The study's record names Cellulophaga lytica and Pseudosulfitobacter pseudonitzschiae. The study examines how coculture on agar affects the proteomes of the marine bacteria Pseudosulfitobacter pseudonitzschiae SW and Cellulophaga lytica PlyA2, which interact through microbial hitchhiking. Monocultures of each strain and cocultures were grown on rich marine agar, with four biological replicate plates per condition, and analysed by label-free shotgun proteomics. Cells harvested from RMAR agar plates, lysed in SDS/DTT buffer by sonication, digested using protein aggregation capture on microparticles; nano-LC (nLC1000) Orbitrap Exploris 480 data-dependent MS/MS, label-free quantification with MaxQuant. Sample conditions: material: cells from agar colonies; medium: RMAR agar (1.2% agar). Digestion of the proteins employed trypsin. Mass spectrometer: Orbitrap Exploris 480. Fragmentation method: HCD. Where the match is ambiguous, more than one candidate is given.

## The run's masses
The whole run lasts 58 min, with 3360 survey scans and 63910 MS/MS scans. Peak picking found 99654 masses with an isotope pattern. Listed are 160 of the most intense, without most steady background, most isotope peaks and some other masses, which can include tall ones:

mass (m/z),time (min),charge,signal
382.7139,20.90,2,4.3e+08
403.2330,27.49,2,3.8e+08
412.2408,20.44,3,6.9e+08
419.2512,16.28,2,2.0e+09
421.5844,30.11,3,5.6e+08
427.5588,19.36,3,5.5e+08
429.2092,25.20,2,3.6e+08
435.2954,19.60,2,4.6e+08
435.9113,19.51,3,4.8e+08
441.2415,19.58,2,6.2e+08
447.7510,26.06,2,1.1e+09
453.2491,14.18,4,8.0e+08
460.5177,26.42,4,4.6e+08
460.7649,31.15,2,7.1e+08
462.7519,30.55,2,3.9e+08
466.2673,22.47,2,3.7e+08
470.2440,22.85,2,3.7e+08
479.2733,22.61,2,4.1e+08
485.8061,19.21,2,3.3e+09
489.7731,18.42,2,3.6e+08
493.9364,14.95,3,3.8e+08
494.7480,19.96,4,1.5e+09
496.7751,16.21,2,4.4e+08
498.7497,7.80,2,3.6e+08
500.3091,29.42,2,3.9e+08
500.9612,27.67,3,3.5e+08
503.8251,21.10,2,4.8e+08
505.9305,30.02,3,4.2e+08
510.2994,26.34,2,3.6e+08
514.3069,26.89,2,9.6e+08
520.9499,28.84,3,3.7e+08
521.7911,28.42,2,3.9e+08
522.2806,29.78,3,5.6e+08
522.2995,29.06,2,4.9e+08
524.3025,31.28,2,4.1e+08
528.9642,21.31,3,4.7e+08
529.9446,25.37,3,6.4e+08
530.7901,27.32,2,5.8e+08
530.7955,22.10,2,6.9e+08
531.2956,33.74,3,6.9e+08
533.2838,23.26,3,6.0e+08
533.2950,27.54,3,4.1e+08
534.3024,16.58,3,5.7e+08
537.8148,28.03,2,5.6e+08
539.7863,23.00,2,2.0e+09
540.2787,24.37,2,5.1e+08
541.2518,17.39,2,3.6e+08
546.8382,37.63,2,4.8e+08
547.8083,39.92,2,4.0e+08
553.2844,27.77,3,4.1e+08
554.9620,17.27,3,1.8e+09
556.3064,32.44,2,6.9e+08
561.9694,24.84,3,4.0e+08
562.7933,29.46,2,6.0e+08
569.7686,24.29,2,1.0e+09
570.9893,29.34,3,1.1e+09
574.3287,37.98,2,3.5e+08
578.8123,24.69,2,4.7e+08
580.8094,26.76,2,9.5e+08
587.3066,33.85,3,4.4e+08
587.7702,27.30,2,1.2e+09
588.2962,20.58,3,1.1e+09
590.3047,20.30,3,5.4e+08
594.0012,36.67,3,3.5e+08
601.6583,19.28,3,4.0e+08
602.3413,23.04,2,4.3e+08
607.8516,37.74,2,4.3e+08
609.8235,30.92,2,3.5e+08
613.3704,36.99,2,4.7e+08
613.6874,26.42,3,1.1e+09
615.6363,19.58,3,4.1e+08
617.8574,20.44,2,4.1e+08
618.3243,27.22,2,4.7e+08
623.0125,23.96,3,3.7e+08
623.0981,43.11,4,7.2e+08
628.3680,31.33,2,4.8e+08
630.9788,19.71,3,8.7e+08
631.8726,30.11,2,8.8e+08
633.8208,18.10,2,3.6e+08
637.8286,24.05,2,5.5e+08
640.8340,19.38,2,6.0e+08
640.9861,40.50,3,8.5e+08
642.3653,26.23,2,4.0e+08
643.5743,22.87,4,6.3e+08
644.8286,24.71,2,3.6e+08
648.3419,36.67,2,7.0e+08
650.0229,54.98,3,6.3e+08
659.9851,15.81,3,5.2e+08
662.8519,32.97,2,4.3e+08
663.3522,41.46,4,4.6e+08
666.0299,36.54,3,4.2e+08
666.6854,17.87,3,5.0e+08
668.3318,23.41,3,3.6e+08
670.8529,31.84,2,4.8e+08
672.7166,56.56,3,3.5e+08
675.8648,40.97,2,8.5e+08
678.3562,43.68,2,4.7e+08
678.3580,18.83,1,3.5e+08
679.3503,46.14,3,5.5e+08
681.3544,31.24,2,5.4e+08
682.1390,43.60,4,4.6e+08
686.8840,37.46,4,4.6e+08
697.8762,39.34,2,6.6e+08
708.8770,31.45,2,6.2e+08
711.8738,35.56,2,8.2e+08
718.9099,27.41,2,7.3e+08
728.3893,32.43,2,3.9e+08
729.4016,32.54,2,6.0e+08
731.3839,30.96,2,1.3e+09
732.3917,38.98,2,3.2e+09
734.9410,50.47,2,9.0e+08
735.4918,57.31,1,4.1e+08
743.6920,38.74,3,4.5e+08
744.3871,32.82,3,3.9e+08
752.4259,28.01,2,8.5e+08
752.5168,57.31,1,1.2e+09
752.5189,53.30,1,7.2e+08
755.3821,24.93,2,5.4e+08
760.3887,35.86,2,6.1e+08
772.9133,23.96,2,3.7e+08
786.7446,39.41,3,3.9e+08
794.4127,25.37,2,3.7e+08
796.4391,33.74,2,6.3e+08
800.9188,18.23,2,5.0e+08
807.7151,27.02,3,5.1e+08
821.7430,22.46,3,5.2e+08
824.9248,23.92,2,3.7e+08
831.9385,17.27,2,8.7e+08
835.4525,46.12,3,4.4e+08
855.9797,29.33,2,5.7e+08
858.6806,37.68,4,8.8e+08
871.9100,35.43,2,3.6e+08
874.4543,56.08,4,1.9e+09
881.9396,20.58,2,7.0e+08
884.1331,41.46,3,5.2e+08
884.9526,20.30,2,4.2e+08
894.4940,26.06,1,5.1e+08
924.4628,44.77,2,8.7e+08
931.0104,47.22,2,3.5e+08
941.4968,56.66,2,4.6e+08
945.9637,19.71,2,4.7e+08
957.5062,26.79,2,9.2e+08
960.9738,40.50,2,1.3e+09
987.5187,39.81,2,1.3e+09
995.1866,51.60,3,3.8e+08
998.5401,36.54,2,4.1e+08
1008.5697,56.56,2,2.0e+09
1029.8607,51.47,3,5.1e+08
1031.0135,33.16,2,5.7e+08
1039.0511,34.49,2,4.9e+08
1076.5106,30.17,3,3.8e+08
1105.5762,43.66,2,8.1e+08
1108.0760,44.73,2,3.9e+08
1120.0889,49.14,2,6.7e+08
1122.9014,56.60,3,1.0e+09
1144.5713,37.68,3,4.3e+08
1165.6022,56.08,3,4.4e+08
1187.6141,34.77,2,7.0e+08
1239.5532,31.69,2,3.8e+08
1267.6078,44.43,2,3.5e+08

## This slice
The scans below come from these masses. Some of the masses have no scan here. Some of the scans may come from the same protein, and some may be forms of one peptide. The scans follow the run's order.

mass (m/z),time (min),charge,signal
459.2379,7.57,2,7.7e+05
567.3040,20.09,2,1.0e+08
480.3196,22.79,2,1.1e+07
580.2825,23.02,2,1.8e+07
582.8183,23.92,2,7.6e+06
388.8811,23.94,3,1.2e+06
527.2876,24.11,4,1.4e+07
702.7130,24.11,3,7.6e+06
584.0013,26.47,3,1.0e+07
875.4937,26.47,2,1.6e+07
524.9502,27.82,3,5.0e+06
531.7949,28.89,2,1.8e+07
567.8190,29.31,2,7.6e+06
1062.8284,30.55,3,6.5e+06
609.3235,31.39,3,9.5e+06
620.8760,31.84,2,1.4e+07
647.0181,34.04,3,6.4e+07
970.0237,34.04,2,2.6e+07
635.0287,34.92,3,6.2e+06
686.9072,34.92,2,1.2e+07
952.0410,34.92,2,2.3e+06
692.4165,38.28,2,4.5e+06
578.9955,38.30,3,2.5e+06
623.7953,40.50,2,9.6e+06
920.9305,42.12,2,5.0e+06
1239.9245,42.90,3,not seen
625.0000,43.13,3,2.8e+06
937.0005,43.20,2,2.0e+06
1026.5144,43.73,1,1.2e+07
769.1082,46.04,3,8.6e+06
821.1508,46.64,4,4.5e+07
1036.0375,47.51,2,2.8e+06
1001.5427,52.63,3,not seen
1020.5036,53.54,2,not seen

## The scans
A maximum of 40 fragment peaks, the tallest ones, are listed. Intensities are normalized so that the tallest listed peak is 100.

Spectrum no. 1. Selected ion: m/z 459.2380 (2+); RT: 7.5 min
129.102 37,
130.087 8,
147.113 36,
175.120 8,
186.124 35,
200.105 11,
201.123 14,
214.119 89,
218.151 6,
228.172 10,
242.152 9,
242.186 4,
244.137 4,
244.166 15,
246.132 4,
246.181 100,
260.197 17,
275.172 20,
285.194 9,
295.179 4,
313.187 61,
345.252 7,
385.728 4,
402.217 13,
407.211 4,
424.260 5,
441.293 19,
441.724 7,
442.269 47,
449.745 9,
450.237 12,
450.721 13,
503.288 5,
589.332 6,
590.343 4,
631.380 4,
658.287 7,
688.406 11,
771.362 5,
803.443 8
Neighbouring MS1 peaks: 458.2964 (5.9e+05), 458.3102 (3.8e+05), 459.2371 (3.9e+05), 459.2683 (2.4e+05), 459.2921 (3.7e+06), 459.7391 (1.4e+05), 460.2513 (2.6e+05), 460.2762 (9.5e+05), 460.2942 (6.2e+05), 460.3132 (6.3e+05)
Peptide call: NGDKNELK, very high
What each peak is:
ion	m/z
y1-H2O+	129.10
y1-NH3+	130.09
y1+	147.11
y2-H2O+	242.19
y2+	260.20
y7++	402.22
p-H2O++	450.24
p-NH3++	450.72
y4+	503.29
y5+	631.38
b6+	658.29
b7+	771.36

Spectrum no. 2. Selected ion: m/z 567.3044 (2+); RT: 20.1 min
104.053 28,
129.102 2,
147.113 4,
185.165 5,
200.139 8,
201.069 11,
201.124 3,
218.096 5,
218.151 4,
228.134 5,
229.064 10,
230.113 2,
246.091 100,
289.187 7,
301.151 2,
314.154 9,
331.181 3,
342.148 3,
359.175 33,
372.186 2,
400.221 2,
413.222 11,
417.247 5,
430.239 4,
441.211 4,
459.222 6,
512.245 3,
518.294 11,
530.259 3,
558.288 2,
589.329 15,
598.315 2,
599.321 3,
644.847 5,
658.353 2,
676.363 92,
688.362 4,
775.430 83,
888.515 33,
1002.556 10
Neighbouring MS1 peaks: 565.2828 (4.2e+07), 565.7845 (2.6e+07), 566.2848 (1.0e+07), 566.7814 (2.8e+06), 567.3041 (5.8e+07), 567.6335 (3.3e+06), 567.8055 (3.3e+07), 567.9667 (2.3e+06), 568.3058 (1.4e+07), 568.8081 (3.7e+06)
Peptide call: C[+71.0371]ALVSNQTVK, moderate
What each peak is:
ion	m/z
y1-H2O+	129.10
y1+	147.11
int. TV	201.12
a2+	218.10
int. QT	230.11
b2+	246.09
int. VSN	301.15
a3+	331.18
b3+	359.18
y5+	589.33
y6-H2O+	658.35
y6+	676.36
y7+	775.43
y8+	888.52

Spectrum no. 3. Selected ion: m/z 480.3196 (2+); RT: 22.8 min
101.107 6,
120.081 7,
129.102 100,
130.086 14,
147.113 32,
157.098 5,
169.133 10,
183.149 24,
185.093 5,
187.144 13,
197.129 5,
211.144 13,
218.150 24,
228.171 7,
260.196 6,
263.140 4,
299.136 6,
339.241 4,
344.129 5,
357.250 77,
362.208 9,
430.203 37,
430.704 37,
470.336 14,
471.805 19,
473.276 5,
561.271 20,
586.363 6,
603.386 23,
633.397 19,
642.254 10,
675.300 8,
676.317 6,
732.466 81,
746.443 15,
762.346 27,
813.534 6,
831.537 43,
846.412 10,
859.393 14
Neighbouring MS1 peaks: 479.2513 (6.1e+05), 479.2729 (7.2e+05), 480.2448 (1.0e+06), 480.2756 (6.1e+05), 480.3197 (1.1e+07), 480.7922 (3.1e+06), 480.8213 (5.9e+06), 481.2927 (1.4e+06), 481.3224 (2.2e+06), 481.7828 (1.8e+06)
Peptide call: KVVYLPLK, very high
What each peak is:
ion	m/z
a1+	101.11
y1-H2O+	129.10
y1-NH3+	130.09
y1+	147.11
b2-NH3+	211.14
b2+	228.17
y2+	260.20
int. VY	263.14
y3-H2O+	339.24
y3+	357.25
int. VVY	362.21
y4+	470.34
p-NH3++	471.81
b4-NH3+	473.28
b5-NH3+	586.36
b5+	603.39
y5+	633.40
y6+	732.47
b7+	813.53
y7+	831.54

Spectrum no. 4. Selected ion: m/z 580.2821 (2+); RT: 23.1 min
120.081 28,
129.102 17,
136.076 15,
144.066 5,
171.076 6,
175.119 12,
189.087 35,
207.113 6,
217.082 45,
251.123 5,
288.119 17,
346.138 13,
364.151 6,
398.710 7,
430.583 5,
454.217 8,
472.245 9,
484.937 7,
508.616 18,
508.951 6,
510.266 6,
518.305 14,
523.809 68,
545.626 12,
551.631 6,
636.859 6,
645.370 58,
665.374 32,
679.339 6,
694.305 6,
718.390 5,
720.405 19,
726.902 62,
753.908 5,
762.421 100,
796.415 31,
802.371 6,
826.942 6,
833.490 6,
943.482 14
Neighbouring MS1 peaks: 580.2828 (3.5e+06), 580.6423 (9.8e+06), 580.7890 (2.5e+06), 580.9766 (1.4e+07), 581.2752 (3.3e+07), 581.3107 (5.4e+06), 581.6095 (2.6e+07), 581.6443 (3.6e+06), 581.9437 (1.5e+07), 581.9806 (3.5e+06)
Peptide call: DTFMFTNKR, very high
What each peak is:
ion	m/z
imm. F	120.08
y1+	175.12
a2+	189.09
b2+	217.08
b3-H2O+	346.14
b3+	364.15
y6++	398.71
y7++	472.25
y4+	518.31
y5+	665.37
y6+	796.42
y7+	943.48
Likely interfering peptide: SEAYKDGRIPLSTFR/3 at m/z 580.64, with b3+ 288.12, y4+ 510.27, b6+ 694.31, y6+ 720.41, y7+ 833.49

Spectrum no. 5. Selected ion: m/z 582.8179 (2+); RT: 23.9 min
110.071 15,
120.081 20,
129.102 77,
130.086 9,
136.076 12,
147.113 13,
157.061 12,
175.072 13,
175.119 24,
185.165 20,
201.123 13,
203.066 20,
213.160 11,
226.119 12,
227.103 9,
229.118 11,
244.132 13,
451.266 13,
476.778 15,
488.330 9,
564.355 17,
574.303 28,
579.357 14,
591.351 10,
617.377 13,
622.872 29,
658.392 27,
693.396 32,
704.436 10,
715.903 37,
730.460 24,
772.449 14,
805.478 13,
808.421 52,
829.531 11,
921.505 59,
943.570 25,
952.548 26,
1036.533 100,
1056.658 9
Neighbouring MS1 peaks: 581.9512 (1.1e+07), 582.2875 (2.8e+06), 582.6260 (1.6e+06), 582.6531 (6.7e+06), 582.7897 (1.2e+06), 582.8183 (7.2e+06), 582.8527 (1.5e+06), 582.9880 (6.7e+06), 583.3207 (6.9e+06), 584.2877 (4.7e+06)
Peptide call: KDIDEIYLR, very high
What each peak is:
ion	m/z
imm. Y	136.08
y1+	175.12
int. DI-CO	201.12
b2-H2O+	226.12
b2-NH3+	227.10
int. DI	229.12
b2+	244.13
y3+	451.27
y4+	564.36
p-NH3++	574.30
y5+	693.40
y6+	808.42
y7+	921.51
y8+	1036.53

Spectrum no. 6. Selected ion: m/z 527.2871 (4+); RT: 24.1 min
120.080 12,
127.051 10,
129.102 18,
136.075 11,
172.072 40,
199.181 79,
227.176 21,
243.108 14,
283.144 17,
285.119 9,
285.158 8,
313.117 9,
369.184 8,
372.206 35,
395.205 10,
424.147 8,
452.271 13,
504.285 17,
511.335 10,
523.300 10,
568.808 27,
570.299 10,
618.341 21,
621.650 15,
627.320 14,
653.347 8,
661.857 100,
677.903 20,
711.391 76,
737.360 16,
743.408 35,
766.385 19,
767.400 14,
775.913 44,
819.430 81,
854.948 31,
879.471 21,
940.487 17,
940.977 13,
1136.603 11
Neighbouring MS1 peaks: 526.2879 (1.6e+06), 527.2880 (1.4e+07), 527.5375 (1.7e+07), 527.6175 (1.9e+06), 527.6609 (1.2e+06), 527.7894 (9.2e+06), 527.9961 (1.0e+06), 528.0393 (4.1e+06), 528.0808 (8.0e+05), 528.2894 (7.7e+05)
Peptide call: ILGNASEVSVEKLNEKYGR, very high
What each peak is:
ion	m/z
imm. Y	136.08
int. GN	172.07
a2+	199.18
b2+	227.18
int. GNA	243.11
int. LGN	285.16
y3+	395.21
y8++	504.29
y4+	523.30
y9++	568.81
y15+++	570.30
y10++	618.34
y17+++	627.32
y11-NH3++	653.35
y11++	661.86
y12++	711.39
y6+	766.39
b8-NH3+	767.40
y13++	775.91
y14++	819.43
y15++	854.95
y7+	879.47
y17++	940.49
y9+	1136.60

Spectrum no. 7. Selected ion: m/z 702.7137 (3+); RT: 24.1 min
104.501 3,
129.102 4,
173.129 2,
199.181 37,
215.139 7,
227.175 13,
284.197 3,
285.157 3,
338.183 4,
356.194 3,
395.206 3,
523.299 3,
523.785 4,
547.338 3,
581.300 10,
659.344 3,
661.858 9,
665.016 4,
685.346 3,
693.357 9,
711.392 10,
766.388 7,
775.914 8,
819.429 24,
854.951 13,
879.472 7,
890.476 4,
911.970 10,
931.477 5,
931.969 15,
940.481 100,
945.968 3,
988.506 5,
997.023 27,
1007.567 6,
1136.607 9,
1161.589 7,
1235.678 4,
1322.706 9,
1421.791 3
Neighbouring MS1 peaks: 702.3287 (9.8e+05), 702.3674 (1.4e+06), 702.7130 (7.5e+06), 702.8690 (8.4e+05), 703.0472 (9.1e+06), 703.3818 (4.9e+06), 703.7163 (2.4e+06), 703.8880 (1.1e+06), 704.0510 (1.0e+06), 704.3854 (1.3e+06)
The same neutral mass as scan 6, in a different charge state and at about the same time. Recurring here: scan 6's y7+, y9+, y11++, y12++, y13++, y14++, y15++ and y17++.
Peptide call: ILGNASEVSVEKLNEKYGR, very high
What each peak is:
ion	m/z
a2+	199.18
b2+	227.18
b3+	284.20
int. LGN	285.16
int. LGNA	356.19
y3+	395.21
y4+	523.30
y11++	661.86
y18+++	665.02
b7+	685.35
y12++	711.39
y6+	766.39
y13++	775.91
y14++	819.43
y15++	854.95
y7+	879.47
y16++	911.97
y17-H2O++	931.48
y17-NH3++	931.97
y17++	940.48
y18-NH3++	988.51
y18++	997.02
y8+	1007.57
y9+	1136.61
y10+	1235.68
y11+	1322.71

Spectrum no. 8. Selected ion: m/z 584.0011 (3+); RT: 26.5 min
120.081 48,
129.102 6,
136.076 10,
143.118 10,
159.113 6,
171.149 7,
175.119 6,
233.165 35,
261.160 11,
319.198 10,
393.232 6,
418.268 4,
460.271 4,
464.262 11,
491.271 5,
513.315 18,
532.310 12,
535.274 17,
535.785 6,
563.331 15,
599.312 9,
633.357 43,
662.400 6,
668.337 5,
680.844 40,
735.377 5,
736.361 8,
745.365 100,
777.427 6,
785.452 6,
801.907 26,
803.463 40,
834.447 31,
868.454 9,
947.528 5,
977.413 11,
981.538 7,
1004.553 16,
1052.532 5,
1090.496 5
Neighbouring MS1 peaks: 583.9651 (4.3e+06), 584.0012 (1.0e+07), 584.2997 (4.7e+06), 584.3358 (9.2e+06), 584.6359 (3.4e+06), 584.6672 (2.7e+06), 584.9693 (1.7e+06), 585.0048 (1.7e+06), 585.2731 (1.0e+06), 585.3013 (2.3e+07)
Peptide call: VVQHVVDGLGLTNVTAK, very high
What each peak is:
ion	m/z
y1-H2O+	129.10
a2+	171.15
y3+	319.20
y8-H2O++	393.23
y4+	418.27
b4+	464.26
y5+	532.31
b5+	563.33
y6+	633.36
b6+	662.40
b7+	777.43
y8-H2O+	785.45
y8+	803.46
b8+	834.45
b9+	947.53
b10+	1004.55

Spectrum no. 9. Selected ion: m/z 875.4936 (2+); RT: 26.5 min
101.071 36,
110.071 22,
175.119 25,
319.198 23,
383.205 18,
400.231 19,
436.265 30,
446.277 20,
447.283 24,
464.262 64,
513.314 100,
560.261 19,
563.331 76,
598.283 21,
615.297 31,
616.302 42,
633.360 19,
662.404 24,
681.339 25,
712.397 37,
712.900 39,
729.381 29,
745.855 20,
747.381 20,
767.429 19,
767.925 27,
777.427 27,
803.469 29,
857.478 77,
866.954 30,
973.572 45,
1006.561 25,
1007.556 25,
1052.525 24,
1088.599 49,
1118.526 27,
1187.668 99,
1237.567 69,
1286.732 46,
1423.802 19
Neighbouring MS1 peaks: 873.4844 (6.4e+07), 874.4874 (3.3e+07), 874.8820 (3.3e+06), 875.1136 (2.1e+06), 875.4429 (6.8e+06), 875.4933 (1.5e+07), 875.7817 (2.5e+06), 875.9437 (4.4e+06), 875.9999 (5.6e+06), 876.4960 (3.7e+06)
The same neutral mass as scan 8, at another charge and at about the same time. The peaks in common include that scan's b4+, b5+, b6+, b7+, y3+, y6+ and y8+.
Peptide call: VVQHVVDGLGLTNVTAK, high
What each peak is:
ion	m/z
imm. Q	101.07
imm. H	110.07
y3+	319.20
a4+	436.27
b4+	464.26
b5+	563.33
y6+	633.36
b6+	662.40
y14++	712.40
y14++ iso1	712.90
y15-H2O++	767.43
y15-NH3++	767.93
b7+	777.43
y8+	803.47
y10+	973.57
y11+	1088.60
y12+	1187.67
y13+	1286.73
y14+	1423.80

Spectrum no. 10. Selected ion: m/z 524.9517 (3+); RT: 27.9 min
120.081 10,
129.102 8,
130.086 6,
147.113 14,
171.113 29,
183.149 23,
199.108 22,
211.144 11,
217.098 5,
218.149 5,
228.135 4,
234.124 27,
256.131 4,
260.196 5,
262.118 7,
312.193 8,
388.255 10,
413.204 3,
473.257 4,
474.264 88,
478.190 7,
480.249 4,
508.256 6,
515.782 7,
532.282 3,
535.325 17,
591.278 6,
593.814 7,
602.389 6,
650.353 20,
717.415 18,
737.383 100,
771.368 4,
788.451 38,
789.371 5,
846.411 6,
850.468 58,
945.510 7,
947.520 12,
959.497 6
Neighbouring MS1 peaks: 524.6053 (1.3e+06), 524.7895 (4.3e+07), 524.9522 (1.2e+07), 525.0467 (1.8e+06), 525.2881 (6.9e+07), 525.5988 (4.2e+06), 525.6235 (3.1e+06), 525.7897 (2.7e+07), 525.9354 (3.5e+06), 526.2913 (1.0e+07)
Peptide call: SSVLNIIEENKGNR, high
What each peak is:
ion	m/z
b3-H2O+	256.13
y8++	480.25
y10++	593.81
y11++	650.35
y7+	846.41
y8+	959.50
Likely interfering peptide: TPISDFGAIK/2 at m/z 524.79, with y1+ 147.11, b2+ 199.11, y2+ 260.20, b3+ 312.19, y4+ 388.26, y5+ 535.33, y7+ 737.38, y8+ 850.47, y9+ 947.52

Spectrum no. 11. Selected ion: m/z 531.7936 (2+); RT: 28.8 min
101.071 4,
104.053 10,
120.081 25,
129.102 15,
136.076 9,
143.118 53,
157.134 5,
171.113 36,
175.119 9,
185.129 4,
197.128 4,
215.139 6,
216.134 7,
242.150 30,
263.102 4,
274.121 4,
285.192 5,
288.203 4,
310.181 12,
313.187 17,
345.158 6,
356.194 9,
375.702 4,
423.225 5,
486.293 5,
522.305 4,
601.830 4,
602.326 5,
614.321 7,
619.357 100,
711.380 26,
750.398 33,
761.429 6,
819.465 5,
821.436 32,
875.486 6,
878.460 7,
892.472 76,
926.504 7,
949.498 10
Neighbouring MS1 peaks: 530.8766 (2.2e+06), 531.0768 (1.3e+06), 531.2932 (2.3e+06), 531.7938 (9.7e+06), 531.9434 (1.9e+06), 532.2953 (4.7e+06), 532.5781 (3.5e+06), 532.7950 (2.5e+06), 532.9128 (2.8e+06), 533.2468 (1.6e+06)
Peptide call: AVAAMPTFVR, very high
What each peak is:
ion	m/z
imm. M	104.05
imm. F	120.08
a2+	143.12
b2+	171.11
y1+	175.12
b3+	242.15
int. AAM	274.12
a4+	285.19
y5++	310.18
b4+	313.19
y6++	375.70
y4+	522.31
y5-NH3+	602.33
y5+	619.36
y6+	750.40
y7+	821.44
y8+	892.47

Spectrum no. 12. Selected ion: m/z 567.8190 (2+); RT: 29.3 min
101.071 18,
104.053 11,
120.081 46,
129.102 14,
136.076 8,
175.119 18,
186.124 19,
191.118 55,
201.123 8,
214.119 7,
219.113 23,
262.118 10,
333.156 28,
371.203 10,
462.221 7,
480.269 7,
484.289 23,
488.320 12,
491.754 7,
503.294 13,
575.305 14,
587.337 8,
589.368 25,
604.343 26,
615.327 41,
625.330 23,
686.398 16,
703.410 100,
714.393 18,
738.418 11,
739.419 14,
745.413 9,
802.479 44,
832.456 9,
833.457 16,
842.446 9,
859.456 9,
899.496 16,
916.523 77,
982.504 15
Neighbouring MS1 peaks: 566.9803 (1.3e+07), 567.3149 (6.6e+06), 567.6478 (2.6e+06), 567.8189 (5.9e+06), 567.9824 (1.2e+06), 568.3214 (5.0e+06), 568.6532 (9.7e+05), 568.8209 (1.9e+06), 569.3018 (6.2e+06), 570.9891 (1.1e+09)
Peptide call: AFNVNTSLIR, very high
What each peak is:
ion	m/z
imm. F	120.08
y1+	175.12
int. NV-CO	186.12
a2+	191.12
int. SL	201.12
int. NV	214.12
b2+	219.11
int. FN	262.12
b3+	333.16
y4+	488.32
y5+	589.37
y6+	703.41
y7+	802.48
y8-NH3+	899.50
y8+	916.52
Likely interfering peptide: PRLEELQDLTTQVR/3 at m/z 566.65, with y4+ 503.29, y5+ 604.34, b5+ 625.33, b6+ 738.42, y7+ 832.46

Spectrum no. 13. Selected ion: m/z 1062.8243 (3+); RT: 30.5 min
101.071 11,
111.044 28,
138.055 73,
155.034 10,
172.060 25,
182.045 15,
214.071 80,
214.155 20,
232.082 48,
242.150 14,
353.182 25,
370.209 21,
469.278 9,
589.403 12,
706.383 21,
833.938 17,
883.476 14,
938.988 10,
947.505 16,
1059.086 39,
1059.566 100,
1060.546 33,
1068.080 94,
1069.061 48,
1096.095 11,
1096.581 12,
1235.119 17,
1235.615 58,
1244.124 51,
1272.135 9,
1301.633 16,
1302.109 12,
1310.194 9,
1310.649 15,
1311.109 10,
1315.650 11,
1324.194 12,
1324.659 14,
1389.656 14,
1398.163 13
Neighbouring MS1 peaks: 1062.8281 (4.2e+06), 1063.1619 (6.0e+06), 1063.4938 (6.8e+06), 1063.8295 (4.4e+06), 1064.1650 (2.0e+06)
Peptide call: unknown

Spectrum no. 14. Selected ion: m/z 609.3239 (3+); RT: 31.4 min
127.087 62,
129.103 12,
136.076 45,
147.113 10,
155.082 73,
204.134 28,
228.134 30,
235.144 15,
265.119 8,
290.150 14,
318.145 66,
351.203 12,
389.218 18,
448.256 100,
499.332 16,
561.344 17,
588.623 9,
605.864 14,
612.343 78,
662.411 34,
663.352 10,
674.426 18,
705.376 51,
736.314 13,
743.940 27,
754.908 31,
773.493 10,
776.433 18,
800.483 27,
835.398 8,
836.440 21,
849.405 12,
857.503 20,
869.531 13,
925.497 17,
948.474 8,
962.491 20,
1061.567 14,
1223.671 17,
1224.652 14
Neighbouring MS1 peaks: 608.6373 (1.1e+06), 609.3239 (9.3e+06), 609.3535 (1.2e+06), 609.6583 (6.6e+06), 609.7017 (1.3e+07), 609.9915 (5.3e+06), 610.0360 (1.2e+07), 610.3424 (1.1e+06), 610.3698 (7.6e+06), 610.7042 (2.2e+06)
Peptide call: GPYVGEPTDHVIIPFGK, very high
What each peak is:
ion	m/z
a2+	127.09
y1-H2O+	129.10
imm. Y	136.08
y1+	147.11
b2+	155.08
y2+	204.13
a3+	290.15
b3+	318.15
y3+	351.20
y4+	448.26
y5+	561.34
y11++	612.34
y6+	674.43
y13++	705.38
y14++	754.91
y7+	773.49
y15++	836.44
y11+	1223.67

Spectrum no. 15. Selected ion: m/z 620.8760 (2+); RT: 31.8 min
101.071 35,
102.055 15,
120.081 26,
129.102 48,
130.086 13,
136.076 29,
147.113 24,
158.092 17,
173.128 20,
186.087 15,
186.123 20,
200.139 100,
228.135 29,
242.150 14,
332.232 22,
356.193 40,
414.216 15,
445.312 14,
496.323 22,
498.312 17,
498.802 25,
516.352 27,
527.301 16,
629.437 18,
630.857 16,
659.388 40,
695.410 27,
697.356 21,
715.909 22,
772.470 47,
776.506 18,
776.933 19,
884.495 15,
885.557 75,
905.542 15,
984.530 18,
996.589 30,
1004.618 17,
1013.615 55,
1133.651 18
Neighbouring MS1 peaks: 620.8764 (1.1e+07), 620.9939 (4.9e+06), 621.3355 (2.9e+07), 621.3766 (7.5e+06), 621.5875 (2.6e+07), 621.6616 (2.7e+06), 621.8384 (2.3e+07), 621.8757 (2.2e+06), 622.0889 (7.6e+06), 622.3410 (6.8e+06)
Peptide call: NLQLIYHLVK, very high
What each peak is:
ion	m/z
imm. Q	101.07
y1-H2O+	129.10
y1-NH3+	130.09
imm. Y	136.08
y1+	147.11
a2+	200.14
b2+	228.14
int. LQ	242.15
b3+	356.19
int. IYH	414.22
y4+	496.32
y8-NH3++	498.80
int. LIYH	527.30
y5+	659.39
y6+	772.47
y7+	885.56
y8-NH3+	996.59
y8+	1013.62
Likely interfering peptide: QSVSLAENTYAGKEVEFLAIGKK/4 at m/z 621.34, with y3+ 332.23, y4+ 445.31, y5+ 516.35, y6+ 629.44, y7+ 776.51, y8+ 905.54, y9+ 1004.62, y10+ 1133.65

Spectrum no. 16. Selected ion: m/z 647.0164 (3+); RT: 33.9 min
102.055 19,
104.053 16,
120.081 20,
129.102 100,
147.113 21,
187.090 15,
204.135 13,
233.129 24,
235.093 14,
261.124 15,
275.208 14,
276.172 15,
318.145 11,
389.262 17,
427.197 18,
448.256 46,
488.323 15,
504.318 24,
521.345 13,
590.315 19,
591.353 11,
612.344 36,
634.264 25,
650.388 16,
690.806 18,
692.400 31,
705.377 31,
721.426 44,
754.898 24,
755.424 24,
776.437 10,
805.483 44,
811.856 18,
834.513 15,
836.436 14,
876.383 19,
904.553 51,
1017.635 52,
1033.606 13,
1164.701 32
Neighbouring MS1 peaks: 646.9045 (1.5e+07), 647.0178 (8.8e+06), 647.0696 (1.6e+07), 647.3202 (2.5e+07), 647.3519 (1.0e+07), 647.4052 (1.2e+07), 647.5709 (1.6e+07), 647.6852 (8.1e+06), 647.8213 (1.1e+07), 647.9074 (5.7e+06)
Compared with scan 14, the neutral mass is about 113.08 Da heavier. Shared peaks include that scan's y1+, y2+, y4+, y11++, y13++ and y15++.
Peptide call: LGPYVGEPTDHVIIPFGK, high
What each peak is:
ion	m/z
imm. E	102.06
imm. F	120.08
y1-H2O+	129.10
y1+	147.11
y2+	204.14
int. GPY	318.15
y4+	448.26
y16+++	590.32
y11++	612.34
y13++	705.38
y15++	836.44
Likely interfering peptide: MMSGHTDLHEQLQNELAEFVKK/4 at m/z 647.07, with y2+ 275.21, y4+ 521.35, y5+ 650.39, y6+ 721.43, y7+ 834.51

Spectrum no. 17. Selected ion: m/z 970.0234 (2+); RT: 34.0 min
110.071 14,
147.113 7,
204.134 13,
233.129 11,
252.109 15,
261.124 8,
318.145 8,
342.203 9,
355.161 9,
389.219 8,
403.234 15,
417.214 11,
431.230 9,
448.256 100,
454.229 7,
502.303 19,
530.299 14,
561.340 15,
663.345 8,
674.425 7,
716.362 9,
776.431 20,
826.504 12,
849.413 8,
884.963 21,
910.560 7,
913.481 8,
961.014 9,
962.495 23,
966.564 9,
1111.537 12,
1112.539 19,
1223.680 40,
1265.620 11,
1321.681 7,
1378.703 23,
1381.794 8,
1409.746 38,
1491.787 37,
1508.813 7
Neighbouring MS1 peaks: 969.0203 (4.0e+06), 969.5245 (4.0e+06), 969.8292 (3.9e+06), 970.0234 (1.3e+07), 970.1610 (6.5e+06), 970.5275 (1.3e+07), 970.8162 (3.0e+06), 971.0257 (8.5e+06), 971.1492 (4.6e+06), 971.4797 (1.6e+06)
The same neutral mass as scan 16, in a different charge state and at about the same time. Shared peaks include that scan's y1+, y2+ and y4+.
Peptide call: LGPYVGEPTDHVIIPFGK, very high
What each peak is:
ion	m/z
imm. H	110.07
y1+	147.11
y2+	204.13
int. PY-CO	233.13
int. PY	261.12
int. GPY	318.15
a4+	403.23
int. GPYV	417.21
b4+	431.23
y4+	448.26
a5+	502.30
b5+	530.30
y5+	561.34
int. PTDHVI	663.35
y6+	674.43
b7+	716.36
y16++	884.96
y8+	910.56
y17++	913.48
p-H2O++	961.01
y11+	1223.68
b12+	1265.62
b13+	1378.70
y13+	1409.75
b14+	1491.79
y14+	1508.81

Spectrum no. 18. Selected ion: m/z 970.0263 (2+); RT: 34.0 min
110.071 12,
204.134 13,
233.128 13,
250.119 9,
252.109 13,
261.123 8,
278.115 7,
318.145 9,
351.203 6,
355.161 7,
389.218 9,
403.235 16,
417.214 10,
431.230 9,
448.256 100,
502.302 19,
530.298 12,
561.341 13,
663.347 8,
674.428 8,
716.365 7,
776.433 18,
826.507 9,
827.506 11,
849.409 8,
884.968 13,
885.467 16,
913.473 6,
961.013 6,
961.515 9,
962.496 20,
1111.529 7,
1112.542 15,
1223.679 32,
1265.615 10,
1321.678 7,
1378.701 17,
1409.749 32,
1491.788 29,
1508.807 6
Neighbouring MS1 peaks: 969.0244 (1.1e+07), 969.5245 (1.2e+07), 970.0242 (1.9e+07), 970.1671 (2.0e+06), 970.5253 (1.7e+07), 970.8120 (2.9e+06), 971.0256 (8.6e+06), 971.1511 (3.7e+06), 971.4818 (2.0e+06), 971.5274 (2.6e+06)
The same precursor as scan 17 and at about the same time. Shared peaks include that scan's y4+, y5+, y6+, y11+, y13+, y14+, y16++ and y17++.
Peptide call: LGPYVGEPTDHVIIPFGK, very high
What each peak is:
ion	m/z
imm. H	110.07
y2+	204.13
int. PY-CO	233.13
int. PY	261.12
int. GPY	318.15
y3+	351.20
a4+	403.24
int. GPYV	417.21
b4+	431.23
y4+	448.26
a5+	502.30
b5+	530.30
y5+	561.34
int. PTDHVI	663.35
y6+	674.43
b7+	716.37
y16++	884.97
y16++ iso1	885.47
y17++	913.47
p-H2O++	961.01
p-NH3++	961.52
y11+	1223.68
b12+	1265.62
b13+	1378.70
y13+	1409.75
b14+	1491.79
y14+	1508.81

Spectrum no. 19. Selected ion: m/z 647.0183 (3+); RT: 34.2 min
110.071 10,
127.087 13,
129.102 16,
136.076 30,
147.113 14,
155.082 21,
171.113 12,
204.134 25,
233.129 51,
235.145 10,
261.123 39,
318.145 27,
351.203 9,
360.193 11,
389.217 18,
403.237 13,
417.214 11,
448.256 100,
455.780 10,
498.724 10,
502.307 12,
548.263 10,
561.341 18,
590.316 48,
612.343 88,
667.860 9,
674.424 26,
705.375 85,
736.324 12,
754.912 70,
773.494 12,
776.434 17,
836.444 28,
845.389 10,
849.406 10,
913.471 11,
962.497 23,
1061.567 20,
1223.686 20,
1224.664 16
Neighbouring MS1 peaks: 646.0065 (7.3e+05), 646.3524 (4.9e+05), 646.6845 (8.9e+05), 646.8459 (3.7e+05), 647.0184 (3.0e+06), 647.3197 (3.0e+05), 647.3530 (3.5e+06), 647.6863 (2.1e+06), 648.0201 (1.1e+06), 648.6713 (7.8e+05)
Same neutral mass as scan 17, at another charge and at about the same time. The peaks in common include scan 17's y1+, y2+, y4+, y5+, y6+, y11+ and y17++.
Peptide call: LGPYVGEPTDHVIIPFGK, very high
What each peak is:
ion	m/z
imm. H	110.07
int. GP-CO	127.09
y1-H2O+	129.10
imm. Y	136.08
y1+	147.11
int. GP	155.08
b2+	171.11
y2+	204.13
int. PY-CO	233.13
int. PY	261.12
int. GPY	318.15
y3+	351.20
int. PYV	360.19
int. GPYV	417.21
y4+	448.26
y8++	455.78
y5+	561.34
y16+++	590.32
y11++	612.34
y12-H2O++	667.86
y6+	674.42
y13++	705.38
y14++	754.91
y7+	773.49
y15++	836.44
y17++	913.47
y11+	1223.69

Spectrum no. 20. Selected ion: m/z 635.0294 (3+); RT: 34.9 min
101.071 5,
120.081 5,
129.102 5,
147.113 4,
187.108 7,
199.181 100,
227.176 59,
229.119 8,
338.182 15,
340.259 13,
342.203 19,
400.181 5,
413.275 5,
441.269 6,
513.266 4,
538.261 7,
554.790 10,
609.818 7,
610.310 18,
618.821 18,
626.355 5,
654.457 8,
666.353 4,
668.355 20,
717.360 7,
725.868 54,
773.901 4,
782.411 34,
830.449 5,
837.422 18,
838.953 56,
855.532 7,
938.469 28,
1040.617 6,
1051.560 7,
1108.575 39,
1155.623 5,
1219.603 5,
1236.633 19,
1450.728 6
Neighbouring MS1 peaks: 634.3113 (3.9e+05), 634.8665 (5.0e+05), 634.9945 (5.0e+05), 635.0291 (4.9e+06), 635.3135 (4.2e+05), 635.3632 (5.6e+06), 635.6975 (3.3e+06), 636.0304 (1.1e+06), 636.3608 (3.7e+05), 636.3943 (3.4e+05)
Peptide call: LILIDVQGLTGNKAEYR, very high
What each peak is:
ion	m/z
imm. Q	101.07
a2+	199.18
b2+	227.18
int. ID	229.12
y2+	338.18
b3+	340.26
int. LID	342.20
int. DVQG	400.18
int. LIDV	441.27
y4+	538.26
y10++	554.79
y11-H2O++	609.82
y11-NH3++	610.31
y11++	618.82
y5+	666.35
y12++	668.36
y13-NH3++	717.36
y13++	725.87
y14-NH3++	773.90
y14++	782.41
y7+	837.42
y15++	838.95
y8+	938.47
y9+	1051.56
y10+	1108.58
y11-NH3+	1219.60
y11+	1236.63
y13+	1450.73

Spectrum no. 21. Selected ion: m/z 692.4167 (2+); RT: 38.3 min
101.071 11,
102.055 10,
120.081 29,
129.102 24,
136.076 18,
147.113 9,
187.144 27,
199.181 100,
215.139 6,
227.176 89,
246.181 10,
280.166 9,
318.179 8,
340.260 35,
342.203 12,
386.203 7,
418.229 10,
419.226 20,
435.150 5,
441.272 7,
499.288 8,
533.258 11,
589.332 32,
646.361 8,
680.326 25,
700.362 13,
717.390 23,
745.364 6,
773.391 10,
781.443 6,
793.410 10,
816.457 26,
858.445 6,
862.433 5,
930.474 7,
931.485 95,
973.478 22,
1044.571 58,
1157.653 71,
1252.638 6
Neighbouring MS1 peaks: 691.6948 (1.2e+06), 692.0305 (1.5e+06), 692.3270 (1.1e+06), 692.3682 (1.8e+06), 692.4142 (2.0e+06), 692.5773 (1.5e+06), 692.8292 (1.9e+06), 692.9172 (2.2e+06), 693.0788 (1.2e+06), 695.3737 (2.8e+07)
Against scan 20, this peptide measures about 519.25 Da lighter. Recurring here: scan 20's b2+ and b3+. Moved by the same mass: that scan's y7+ to 318.18 (y3+ here), y8+ to 419.23 (y4+ here), y10+ to 589.33 (y6+ here), y11+ to 717.39 (y7+ here), y13+ to 931.49 (y9+ here).
Peptide call: LILIDVQGLTGNK, very high
What each peak is:
ion	m/z
imm. Q	101.07
y1-H2O+	129.10
y1+	147.11
int. LT-CO	187.14
a2+	199.18
int. LT	215.14
b2+	227.18
y3+	318.18
b3+	340.26
int. LID	342.20
y4+	419.23
int. LIDV	441.27
y6+	589.33
y7-NH3+	700.36
y7+	717.39
y8+	816.46
y9+	931.49
y10+	1044.57
y11+	1157.65
Likely interfering peptide: AAKDIFSEFDGKDYEQEIFDGDVK/4 at m/z 692.33, with y2+ 246.18, b4+ 386.20, y4+ 418.23, b5+ 499.29, y5+ 533.26, b6+ 646.36, y6+ 680.33, y7+ 793.41, b8+ 862.43

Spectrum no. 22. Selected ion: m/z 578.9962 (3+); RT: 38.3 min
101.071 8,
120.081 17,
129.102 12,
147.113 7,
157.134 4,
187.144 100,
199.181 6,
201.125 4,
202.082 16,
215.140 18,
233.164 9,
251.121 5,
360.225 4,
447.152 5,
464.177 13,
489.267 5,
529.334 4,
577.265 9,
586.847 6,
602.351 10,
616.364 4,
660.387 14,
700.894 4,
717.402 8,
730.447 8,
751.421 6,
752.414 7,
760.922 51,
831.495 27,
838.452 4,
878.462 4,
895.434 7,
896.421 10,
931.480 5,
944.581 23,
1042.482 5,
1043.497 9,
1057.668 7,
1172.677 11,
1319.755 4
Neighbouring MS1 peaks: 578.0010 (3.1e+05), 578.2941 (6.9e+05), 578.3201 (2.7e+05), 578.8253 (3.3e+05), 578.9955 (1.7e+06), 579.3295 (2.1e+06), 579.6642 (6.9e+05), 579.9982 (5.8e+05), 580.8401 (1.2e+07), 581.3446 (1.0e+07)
Peptide call: TLSNFDIITKLENVK, very high
What each peak is:
ion	m/z
imm. F	120.08
y1-H2O+	129.10
y1+	147.11
a2+	187.14
int. LS	201.13
int. SN	202.08
b2+	215.14
y3+	360.23
int. SNFD	464.18
y4+	489.27
y9++	529.33
y10++	586.85
y5+	602.35
y11++	660.39
y12++	717.40
y6+	730.45
y13-NH3++	752.41
y13++	760.92
y7+	831.50
y8+	944.58
y9+	1057.67
y11+	1319.76

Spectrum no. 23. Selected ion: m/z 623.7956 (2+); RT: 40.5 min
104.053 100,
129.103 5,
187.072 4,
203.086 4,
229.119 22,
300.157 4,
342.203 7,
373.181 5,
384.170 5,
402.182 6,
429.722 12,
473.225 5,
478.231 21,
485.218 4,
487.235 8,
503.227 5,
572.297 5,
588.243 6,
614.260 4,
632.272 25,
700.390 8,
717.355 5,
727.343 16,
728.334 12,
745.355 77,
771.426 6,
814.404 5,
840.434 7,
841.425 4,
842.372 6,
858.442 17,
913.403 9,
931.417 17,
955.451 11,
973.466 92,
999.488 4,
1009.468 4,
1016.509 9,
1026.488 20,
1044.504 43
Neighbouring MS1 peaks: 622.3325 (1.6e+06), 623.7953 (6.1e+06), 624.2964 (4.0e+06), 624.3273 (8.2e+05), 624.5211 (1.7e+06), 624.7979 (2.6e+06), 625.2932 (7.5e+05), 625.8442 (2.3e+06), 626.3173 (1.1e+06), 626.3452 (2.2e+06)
Peptide call: unknown

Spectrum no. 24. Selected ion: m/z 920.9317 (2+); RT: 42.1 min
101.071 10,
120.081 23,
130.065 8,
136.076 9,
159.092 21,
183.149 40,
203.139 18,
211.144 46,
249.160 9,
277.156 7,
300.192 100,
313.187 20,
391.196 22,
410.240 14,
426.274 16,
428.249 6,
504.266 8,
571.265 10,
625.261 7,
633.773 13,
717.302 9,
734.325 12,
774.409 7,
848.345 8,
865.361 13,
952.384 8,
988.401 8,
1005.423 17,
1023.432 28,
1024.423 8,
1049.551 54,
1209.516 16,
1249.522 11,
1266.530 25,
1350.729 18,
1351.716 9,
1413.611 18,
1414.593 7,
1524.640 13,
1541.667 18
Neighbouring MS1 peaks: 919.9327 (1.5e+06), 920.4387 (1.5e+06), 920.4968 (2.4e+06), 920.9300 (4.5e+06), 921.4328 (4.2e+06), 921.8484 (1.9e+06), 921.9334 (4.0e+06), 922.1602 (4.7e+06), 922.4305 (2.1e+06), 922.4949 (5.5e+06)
Peptide call: unknown

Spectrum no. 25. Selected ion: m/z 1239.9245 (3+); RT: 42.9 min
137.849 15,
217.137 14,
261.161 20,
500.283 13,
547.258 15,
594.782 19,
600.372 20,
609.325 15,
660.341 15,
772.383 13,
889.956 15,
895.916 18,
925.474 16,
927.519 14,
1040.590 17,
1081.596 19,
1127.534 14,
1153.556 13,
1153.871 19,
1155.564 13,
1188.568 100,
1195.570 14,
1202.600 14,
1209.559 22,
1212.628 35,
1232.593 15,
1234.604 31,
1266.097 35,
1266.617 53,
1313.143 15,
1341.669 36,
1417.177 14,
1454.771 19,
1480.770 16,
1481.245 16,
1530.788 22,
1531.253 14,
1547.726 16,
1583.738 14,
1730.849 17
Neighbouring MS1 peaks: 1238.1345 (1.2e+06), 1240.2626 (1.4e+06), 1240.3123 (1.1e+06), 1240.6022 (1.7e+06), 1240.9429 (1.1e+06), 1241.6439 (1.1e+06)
Peptide call: unknown
A peptide near this m/z would explain some peaks: IMSTNIVADEKLPVHEAVMNSNLEPVLYSFDIK/3 at m/z 1239.64, with b5+ 547.26, y5+ 609.33, b6+ 660.34, y6+ 772.38, y9+ 1081.60

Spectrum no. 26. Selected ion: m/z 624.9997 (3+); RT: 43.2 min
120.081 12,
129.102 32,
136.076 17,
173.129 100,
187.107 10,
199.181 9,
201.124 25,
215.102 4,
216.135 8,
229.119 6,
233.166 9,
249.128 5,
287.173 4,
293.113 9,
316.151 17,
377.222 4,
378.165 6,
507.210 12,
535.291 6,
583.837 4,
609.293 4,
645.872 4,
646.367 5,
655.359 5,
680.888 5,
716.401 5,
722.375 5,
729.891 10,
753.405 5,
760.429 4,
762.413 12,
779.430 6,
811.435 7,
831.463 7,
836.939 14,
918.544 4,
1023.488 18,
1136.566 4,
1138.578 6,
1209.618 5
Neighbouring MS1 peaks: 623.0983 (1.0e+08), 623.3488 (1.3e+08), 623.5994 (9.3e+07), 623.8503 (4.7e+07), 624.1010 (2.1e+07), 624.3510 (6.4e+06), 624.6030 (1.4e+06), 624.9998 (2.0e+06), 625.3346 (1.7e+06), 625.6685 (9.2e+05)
Peptide call: SIDVYEVQKYLASKVM, very high
What each peak is:
ion	m/z
imm. Y	136.08
a2+	173.13
int. DV-CO	187.11
b2+	201.12
int. DV	215.10
int. SK	216.14
int. ID	229.12
y2+	249.13
int. ASK	287.17
int. YE	293.11
b3+	316.15
y3+	377.22
int. DVY	378.17
int. DVYE	507.21
y5+	535.29
y10++	583.84
y12++	729.89
y13++	779.43
y7+	811.44
y14++	836.94

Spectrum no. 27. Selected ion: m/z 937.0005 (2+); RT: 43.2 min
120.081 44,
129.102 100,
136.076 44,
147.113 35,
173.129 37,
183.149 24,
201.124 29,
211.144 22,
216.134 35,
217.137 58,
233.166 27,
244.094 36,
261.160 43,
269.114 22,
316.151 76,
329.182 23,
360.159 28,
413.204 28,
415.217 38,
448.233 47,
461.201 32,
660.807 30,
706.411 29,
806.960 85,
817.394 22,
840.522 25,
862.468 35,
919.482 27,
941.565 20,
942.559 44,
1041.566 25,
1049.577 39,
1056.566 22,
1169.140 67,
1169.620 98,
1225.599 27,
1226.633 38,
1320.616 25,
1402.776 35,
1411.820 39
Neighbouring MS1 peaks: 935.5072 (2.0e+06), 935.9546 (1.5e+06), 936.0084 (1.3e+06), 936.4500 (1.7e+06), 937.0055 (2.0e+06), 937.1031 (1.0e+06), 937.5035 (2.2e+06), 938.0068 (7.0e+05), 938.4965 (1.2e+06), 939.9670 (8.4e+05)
Peptide call: SIDVYEVQKYLASKVM, high
What each peak is:
ion	m/z
imm. Y	136.08
a2+	173.13
b2+	201.12
b3+	316.15
b4+	415.22
b15++	862.47
y9-H2O+	1049.58

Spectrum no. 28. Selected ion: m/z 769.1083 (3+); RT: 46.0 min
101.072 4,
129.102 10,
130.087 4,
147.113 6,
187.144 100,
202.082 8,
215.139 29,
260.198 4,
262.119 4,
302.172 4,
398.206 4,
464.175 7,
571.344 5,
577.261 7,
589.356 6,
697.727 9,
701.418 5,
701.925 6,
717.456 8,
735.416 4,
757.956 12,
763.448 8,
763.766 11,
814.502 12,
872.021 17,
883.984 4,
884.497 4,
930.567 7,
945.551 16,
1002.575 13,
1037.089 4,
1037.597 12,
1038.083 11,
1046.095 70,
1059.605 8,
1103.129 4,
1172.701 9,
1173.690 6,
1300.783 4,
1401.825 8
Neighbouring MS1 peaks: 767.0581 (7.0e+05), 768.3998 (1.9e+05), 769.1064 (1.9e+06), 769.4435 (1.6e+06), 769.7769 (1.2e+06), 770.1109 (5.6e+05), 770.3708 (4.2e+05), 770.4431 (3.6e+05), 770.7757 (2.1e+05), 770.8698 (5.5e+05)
Compared with scan 22, the neutral mass is about 570.34 Da heavier. Shared peaks include that scan's b2+ and y1+. Shifted by that mass: scan 22's y3+ to 930.57 (y8+ here), y4+ to 1059.61 (y9+ here), y5+ to 1172.70 (y10+ here), y6+ to 1300.78 (y11+ here), y7+ to 1401.83 (y12+ here).
Peptide call: TLSNFDIITKLENVKSELLK, very high
What each peak is:
ion	m/z
y1-H2O+	129.10
y1-NH3+	130.09
y1+	147.11
y3++	187.14
int. SN	202.08
b2+	215.14
y2+	260.20
int. NF	262.12
b3+	302.17
b4-H2O+	398.21
int. SNFD	464.18
y5-H2O+	571.34
y5+	589.36
y18+++	697.73
y12++	701.42
y12++ iso1	701.93
y6+	717.46
y13++	757.96
y14++	814.50
y15++	872.02
y8+	930.57
y16++	945.55
y17++	1002.58
y18-H2O++	1037.09
y18++	1046.10
y9+	1059.61
y10+	1172.70
y11+	1300.78
y12+	1401.83

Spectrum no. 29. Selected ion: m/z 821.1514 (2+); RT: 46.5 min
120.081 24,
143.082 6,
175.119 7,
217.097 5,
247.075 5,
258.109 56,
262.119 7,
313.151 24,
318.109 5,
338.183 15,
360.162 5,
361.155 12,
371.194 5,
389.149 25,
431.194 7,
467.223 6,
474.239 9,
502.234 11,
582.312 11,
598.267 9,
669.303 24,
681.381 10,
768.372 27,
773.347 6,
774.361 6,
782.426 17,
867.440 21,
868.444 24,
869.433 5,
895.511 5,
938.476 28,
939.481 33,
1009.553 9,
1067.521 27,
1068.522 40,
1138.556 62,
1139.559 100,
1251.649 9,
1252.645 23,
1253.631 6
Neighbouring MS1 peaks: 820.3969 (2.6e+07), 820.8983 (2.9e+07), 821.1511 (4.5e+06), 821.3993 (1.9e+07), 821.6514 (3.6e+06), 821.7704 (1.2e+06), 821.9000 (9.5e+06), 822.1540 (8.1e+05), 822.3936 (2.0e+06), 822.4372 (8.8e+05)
Peptide call: no confident match
A peptide near this m/z would explain some peaks: AADMIAEAVVAMEYR/2 at m/z 820.39, with b2+ 143.08, y1+ 175.12, b3+ 258.11, y2+ 338.18, b4+ 389.15, y3+ 467.22, b5+ 502.23, y4+ 598.27, y5+ 669.30, y6+ 768.37, b8+ 773.35, y7+ 867.44, y8+ 938.48, y9+ 1067.52, y10+ 1138.56

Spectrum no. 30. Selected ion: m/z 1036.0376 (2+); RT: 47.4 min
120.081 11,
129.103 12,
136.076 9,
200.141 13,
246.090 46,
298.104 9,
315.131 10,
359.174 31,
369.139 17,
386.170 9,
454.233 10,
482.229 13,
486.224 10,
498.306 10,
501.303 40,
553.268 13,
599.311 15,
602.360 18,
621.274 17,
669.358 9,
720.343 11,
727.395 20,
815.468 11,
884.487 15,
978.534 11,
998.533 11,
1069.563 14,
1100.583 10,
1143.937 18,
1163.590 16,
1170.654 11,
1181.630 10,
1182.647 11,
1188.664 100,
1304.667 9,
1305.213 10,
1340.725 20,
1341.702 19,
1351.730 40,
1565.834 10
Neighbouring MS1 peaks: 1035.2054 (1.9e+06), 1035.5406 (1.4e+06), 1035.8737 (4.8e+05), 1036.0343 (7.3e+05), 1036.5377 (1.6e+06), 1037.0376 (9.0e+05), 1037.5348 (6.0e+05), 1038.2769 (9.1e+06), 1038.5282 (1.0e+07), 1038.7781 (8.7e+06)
Peptide call: MNLFDVYPLYNVTPVSAK, very high
What each peak is:
ion	m/z
imm. F	120.08
y1-H2O+	129.10
imm. Y	136.08
y2-H2O+	200.14
b2+	246.09
b3+	359.17
y5+	501.30
y6+	602.36
b5+	621.27
b6+	720.34
y8+	815.47
y9+	978.53
y11-H2O+	1170.65
y11+	1188.66
y12+	1351.73
y14+	1565.83

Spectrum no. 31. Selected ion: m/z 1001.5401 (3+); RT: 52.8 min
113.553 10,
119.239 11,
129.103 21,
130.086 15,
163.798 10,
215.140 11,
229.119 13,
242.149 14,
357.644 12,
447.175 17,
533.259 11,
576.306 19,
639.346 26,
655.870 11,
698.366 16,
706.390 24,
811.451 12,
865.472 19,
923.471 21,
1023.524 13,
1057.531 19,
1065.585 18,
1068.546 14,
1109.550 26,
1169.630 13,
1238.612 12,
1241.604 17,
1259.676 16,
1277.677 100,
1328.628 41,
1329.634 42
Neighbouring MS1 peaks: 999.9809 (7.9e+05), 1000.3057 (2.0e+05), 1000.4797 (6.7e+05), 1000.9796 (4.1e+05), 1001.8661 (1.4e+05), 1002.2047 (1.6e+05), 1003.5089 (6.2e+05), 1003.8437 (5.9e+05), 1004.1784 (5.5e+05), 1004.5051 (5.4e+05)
Peptide call: QLEVLDLQETQLTTLPDSIYNLTNLK, high
What each peak is:
ion	m/z
y1-H2O+	129.10
y1-NH3+	130.09
int. EV	229.12
b2+	242.15
y11++	639.35
b6+	698.37
b7+	811.45
y7+	865.47
y18-H2O++	1023.52
y9+	1065.59
b9+	1068.55
y11+	1277.68

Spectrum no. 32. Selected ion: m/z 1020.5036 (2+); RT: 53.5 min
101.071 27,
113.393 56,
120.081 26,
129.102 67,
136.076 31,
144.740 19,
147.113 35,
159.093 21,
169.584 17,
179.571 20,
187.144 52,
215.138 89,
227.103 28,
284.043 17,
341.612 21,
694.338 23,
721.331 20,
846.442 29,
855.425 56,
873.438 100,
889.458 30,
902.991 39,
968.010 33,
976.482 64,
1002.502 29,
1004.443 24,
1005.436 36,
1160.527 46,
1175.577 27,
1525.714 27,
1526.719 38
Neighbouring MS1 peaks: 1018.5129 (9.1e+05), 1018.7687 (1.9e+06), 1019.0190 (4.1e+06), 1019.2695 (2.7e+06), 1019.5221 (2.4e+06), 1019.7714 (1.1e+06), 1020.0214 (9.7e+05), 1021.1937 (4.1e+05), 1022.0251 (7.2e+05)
Peptide call: no peptide assigned

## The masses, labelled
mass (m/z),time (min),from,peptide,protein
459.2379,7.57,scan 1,NGDKNELK,Putative GAF sensor protein (F0RCC9)
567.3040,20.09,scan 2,C[+71.0371]ALVSNQTVK (uncertain),-
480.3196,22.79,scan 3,KVVYLPLK,rsmG
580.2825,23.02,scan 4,DTFMFTNKR,Bacterial Pleckstrin homology domain-containing protein (F0RHQ3)
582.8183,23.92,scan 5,KDIDEIYLR,rsmG
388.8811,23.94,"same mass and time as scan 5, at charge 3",KDIDEIYLR,rsmG
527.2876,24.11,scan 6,ILGNASEVSVEKLNEKYGR,Bacterial Pleckstrin homology domain-containing protein (F0RHQ3)
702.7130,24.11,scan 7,ILGNASEVSVEKLNEKYGR,Bacterial Pleckstrin homology domain-containing protein (F0RHQ3)
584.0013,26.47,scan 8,VVQHVVDGLGLTNVTAK,rsmG
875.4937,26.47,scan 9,VVQHVVDGLGLTNVTAK,rsmG
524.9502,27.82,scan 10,SSVLNIIEENKGNR,Putative GAF sensor protein (F0RCC9)
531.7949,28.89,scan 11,AVAAMPTFVR,rsmG
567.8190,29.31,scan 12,AFNVNTSLIR,Regulatory protein MerR (F0RBR3)
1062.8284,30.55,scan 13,not assigned,-
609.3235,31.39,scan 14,GPYVGEPTDHVIIPFGK,Putative GAF sensor protein (F0RCC9)
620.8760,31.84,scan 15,NLQLIYHLVK,Regulatory protein MerR (F0RBR3)
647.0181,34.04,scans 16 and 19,LGPYVGEPTDHVIIPFGK,Putative GAF sensor protein (F0RCC9)
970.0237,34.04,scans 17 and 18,LGPYVGEPTDHVIIPFGK,Putative GAF sensor protein (F0RCC9)
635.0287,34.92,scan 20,LILIDVQGLTGNKAEYR,Bacterial Pleckstrin homology domain-containing protein (F0RHQ3)
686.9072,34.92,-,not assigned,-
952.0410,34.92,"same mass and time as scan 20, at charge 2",LILIDVQGLTGNKAEYR,Bacterial Pleckstrin homology domain-containing protein (F0RHQ3)
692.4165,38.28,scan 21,LILIDVQGLTGNK,Bacterial Pleckstrin homology domain-containing protein (F0RHQ3)
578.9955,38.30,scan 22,TLSNFDIITKLENVK,Regulatory protein MerR (F0RBR3)
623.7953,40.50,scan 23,not assigned,-
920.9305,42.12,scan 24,not assigned,-
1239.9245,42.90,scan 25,not assigned,-
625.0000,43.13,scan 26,SIDVYEVQKYLASKVM,Bacterial Pleckstrin homology domain-containing protein (F0RHQ3)
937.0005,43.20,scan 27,SIDVYEVQKYLASKVM,Bacterial Pleckstrin homology domain-containing protein (F0RHQ3)
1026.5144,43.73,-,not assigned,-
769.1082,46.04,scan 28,TLSNFDIITKLENVKSELLK,Regulatory protein MerR (F0RBR3)
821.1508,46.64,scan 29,not assigned,-
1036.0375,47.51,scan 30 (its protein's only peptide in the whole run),MNLFDVYPLYNVTPVSAK,Acetylornithine transaminase (F0RCX0) (rests on one peptide)
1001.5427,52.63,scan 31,QLEVLDLQETQLTTLPDSIYNLTNLK,Leucine-rich repeat-containing protein (F0REF0)
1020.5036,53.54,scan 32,not assigned,-

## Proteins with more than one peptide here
- Scans 1, 10, 14, 16, 17, 18 and 19: 4 peptides of Putative GAF sensor protein (Celly_0774, F0RCC9). These scans cover residues 7-20 and 47-72 of its 150 residues.
- Scans 3, 5, 8, 9 and 11: 4 peptides of Ribosomal RNA small subunit methyltransferase G (rsmG, F0RB69). These scans cover residues 56-64, 119-135, 153-162 and 216-223 of its 226 residues.
- Scans 4, 6, 7, 20, 21, 26 and 27: 5 peptides of Bacterial Pleckstrin homology domain-containing protein (Celly_0327, F0RHQ3). These scans cover residues 7-25, 42-67 and 110-125 of its 125 residues.
- Scans 12, 15, 22 and 28: 4 peptides of Regulatory protein MerR (Celly_0695, F0RBR3). These scans cover residues 19-28, 56-65 and 85-104 of its 109 residues.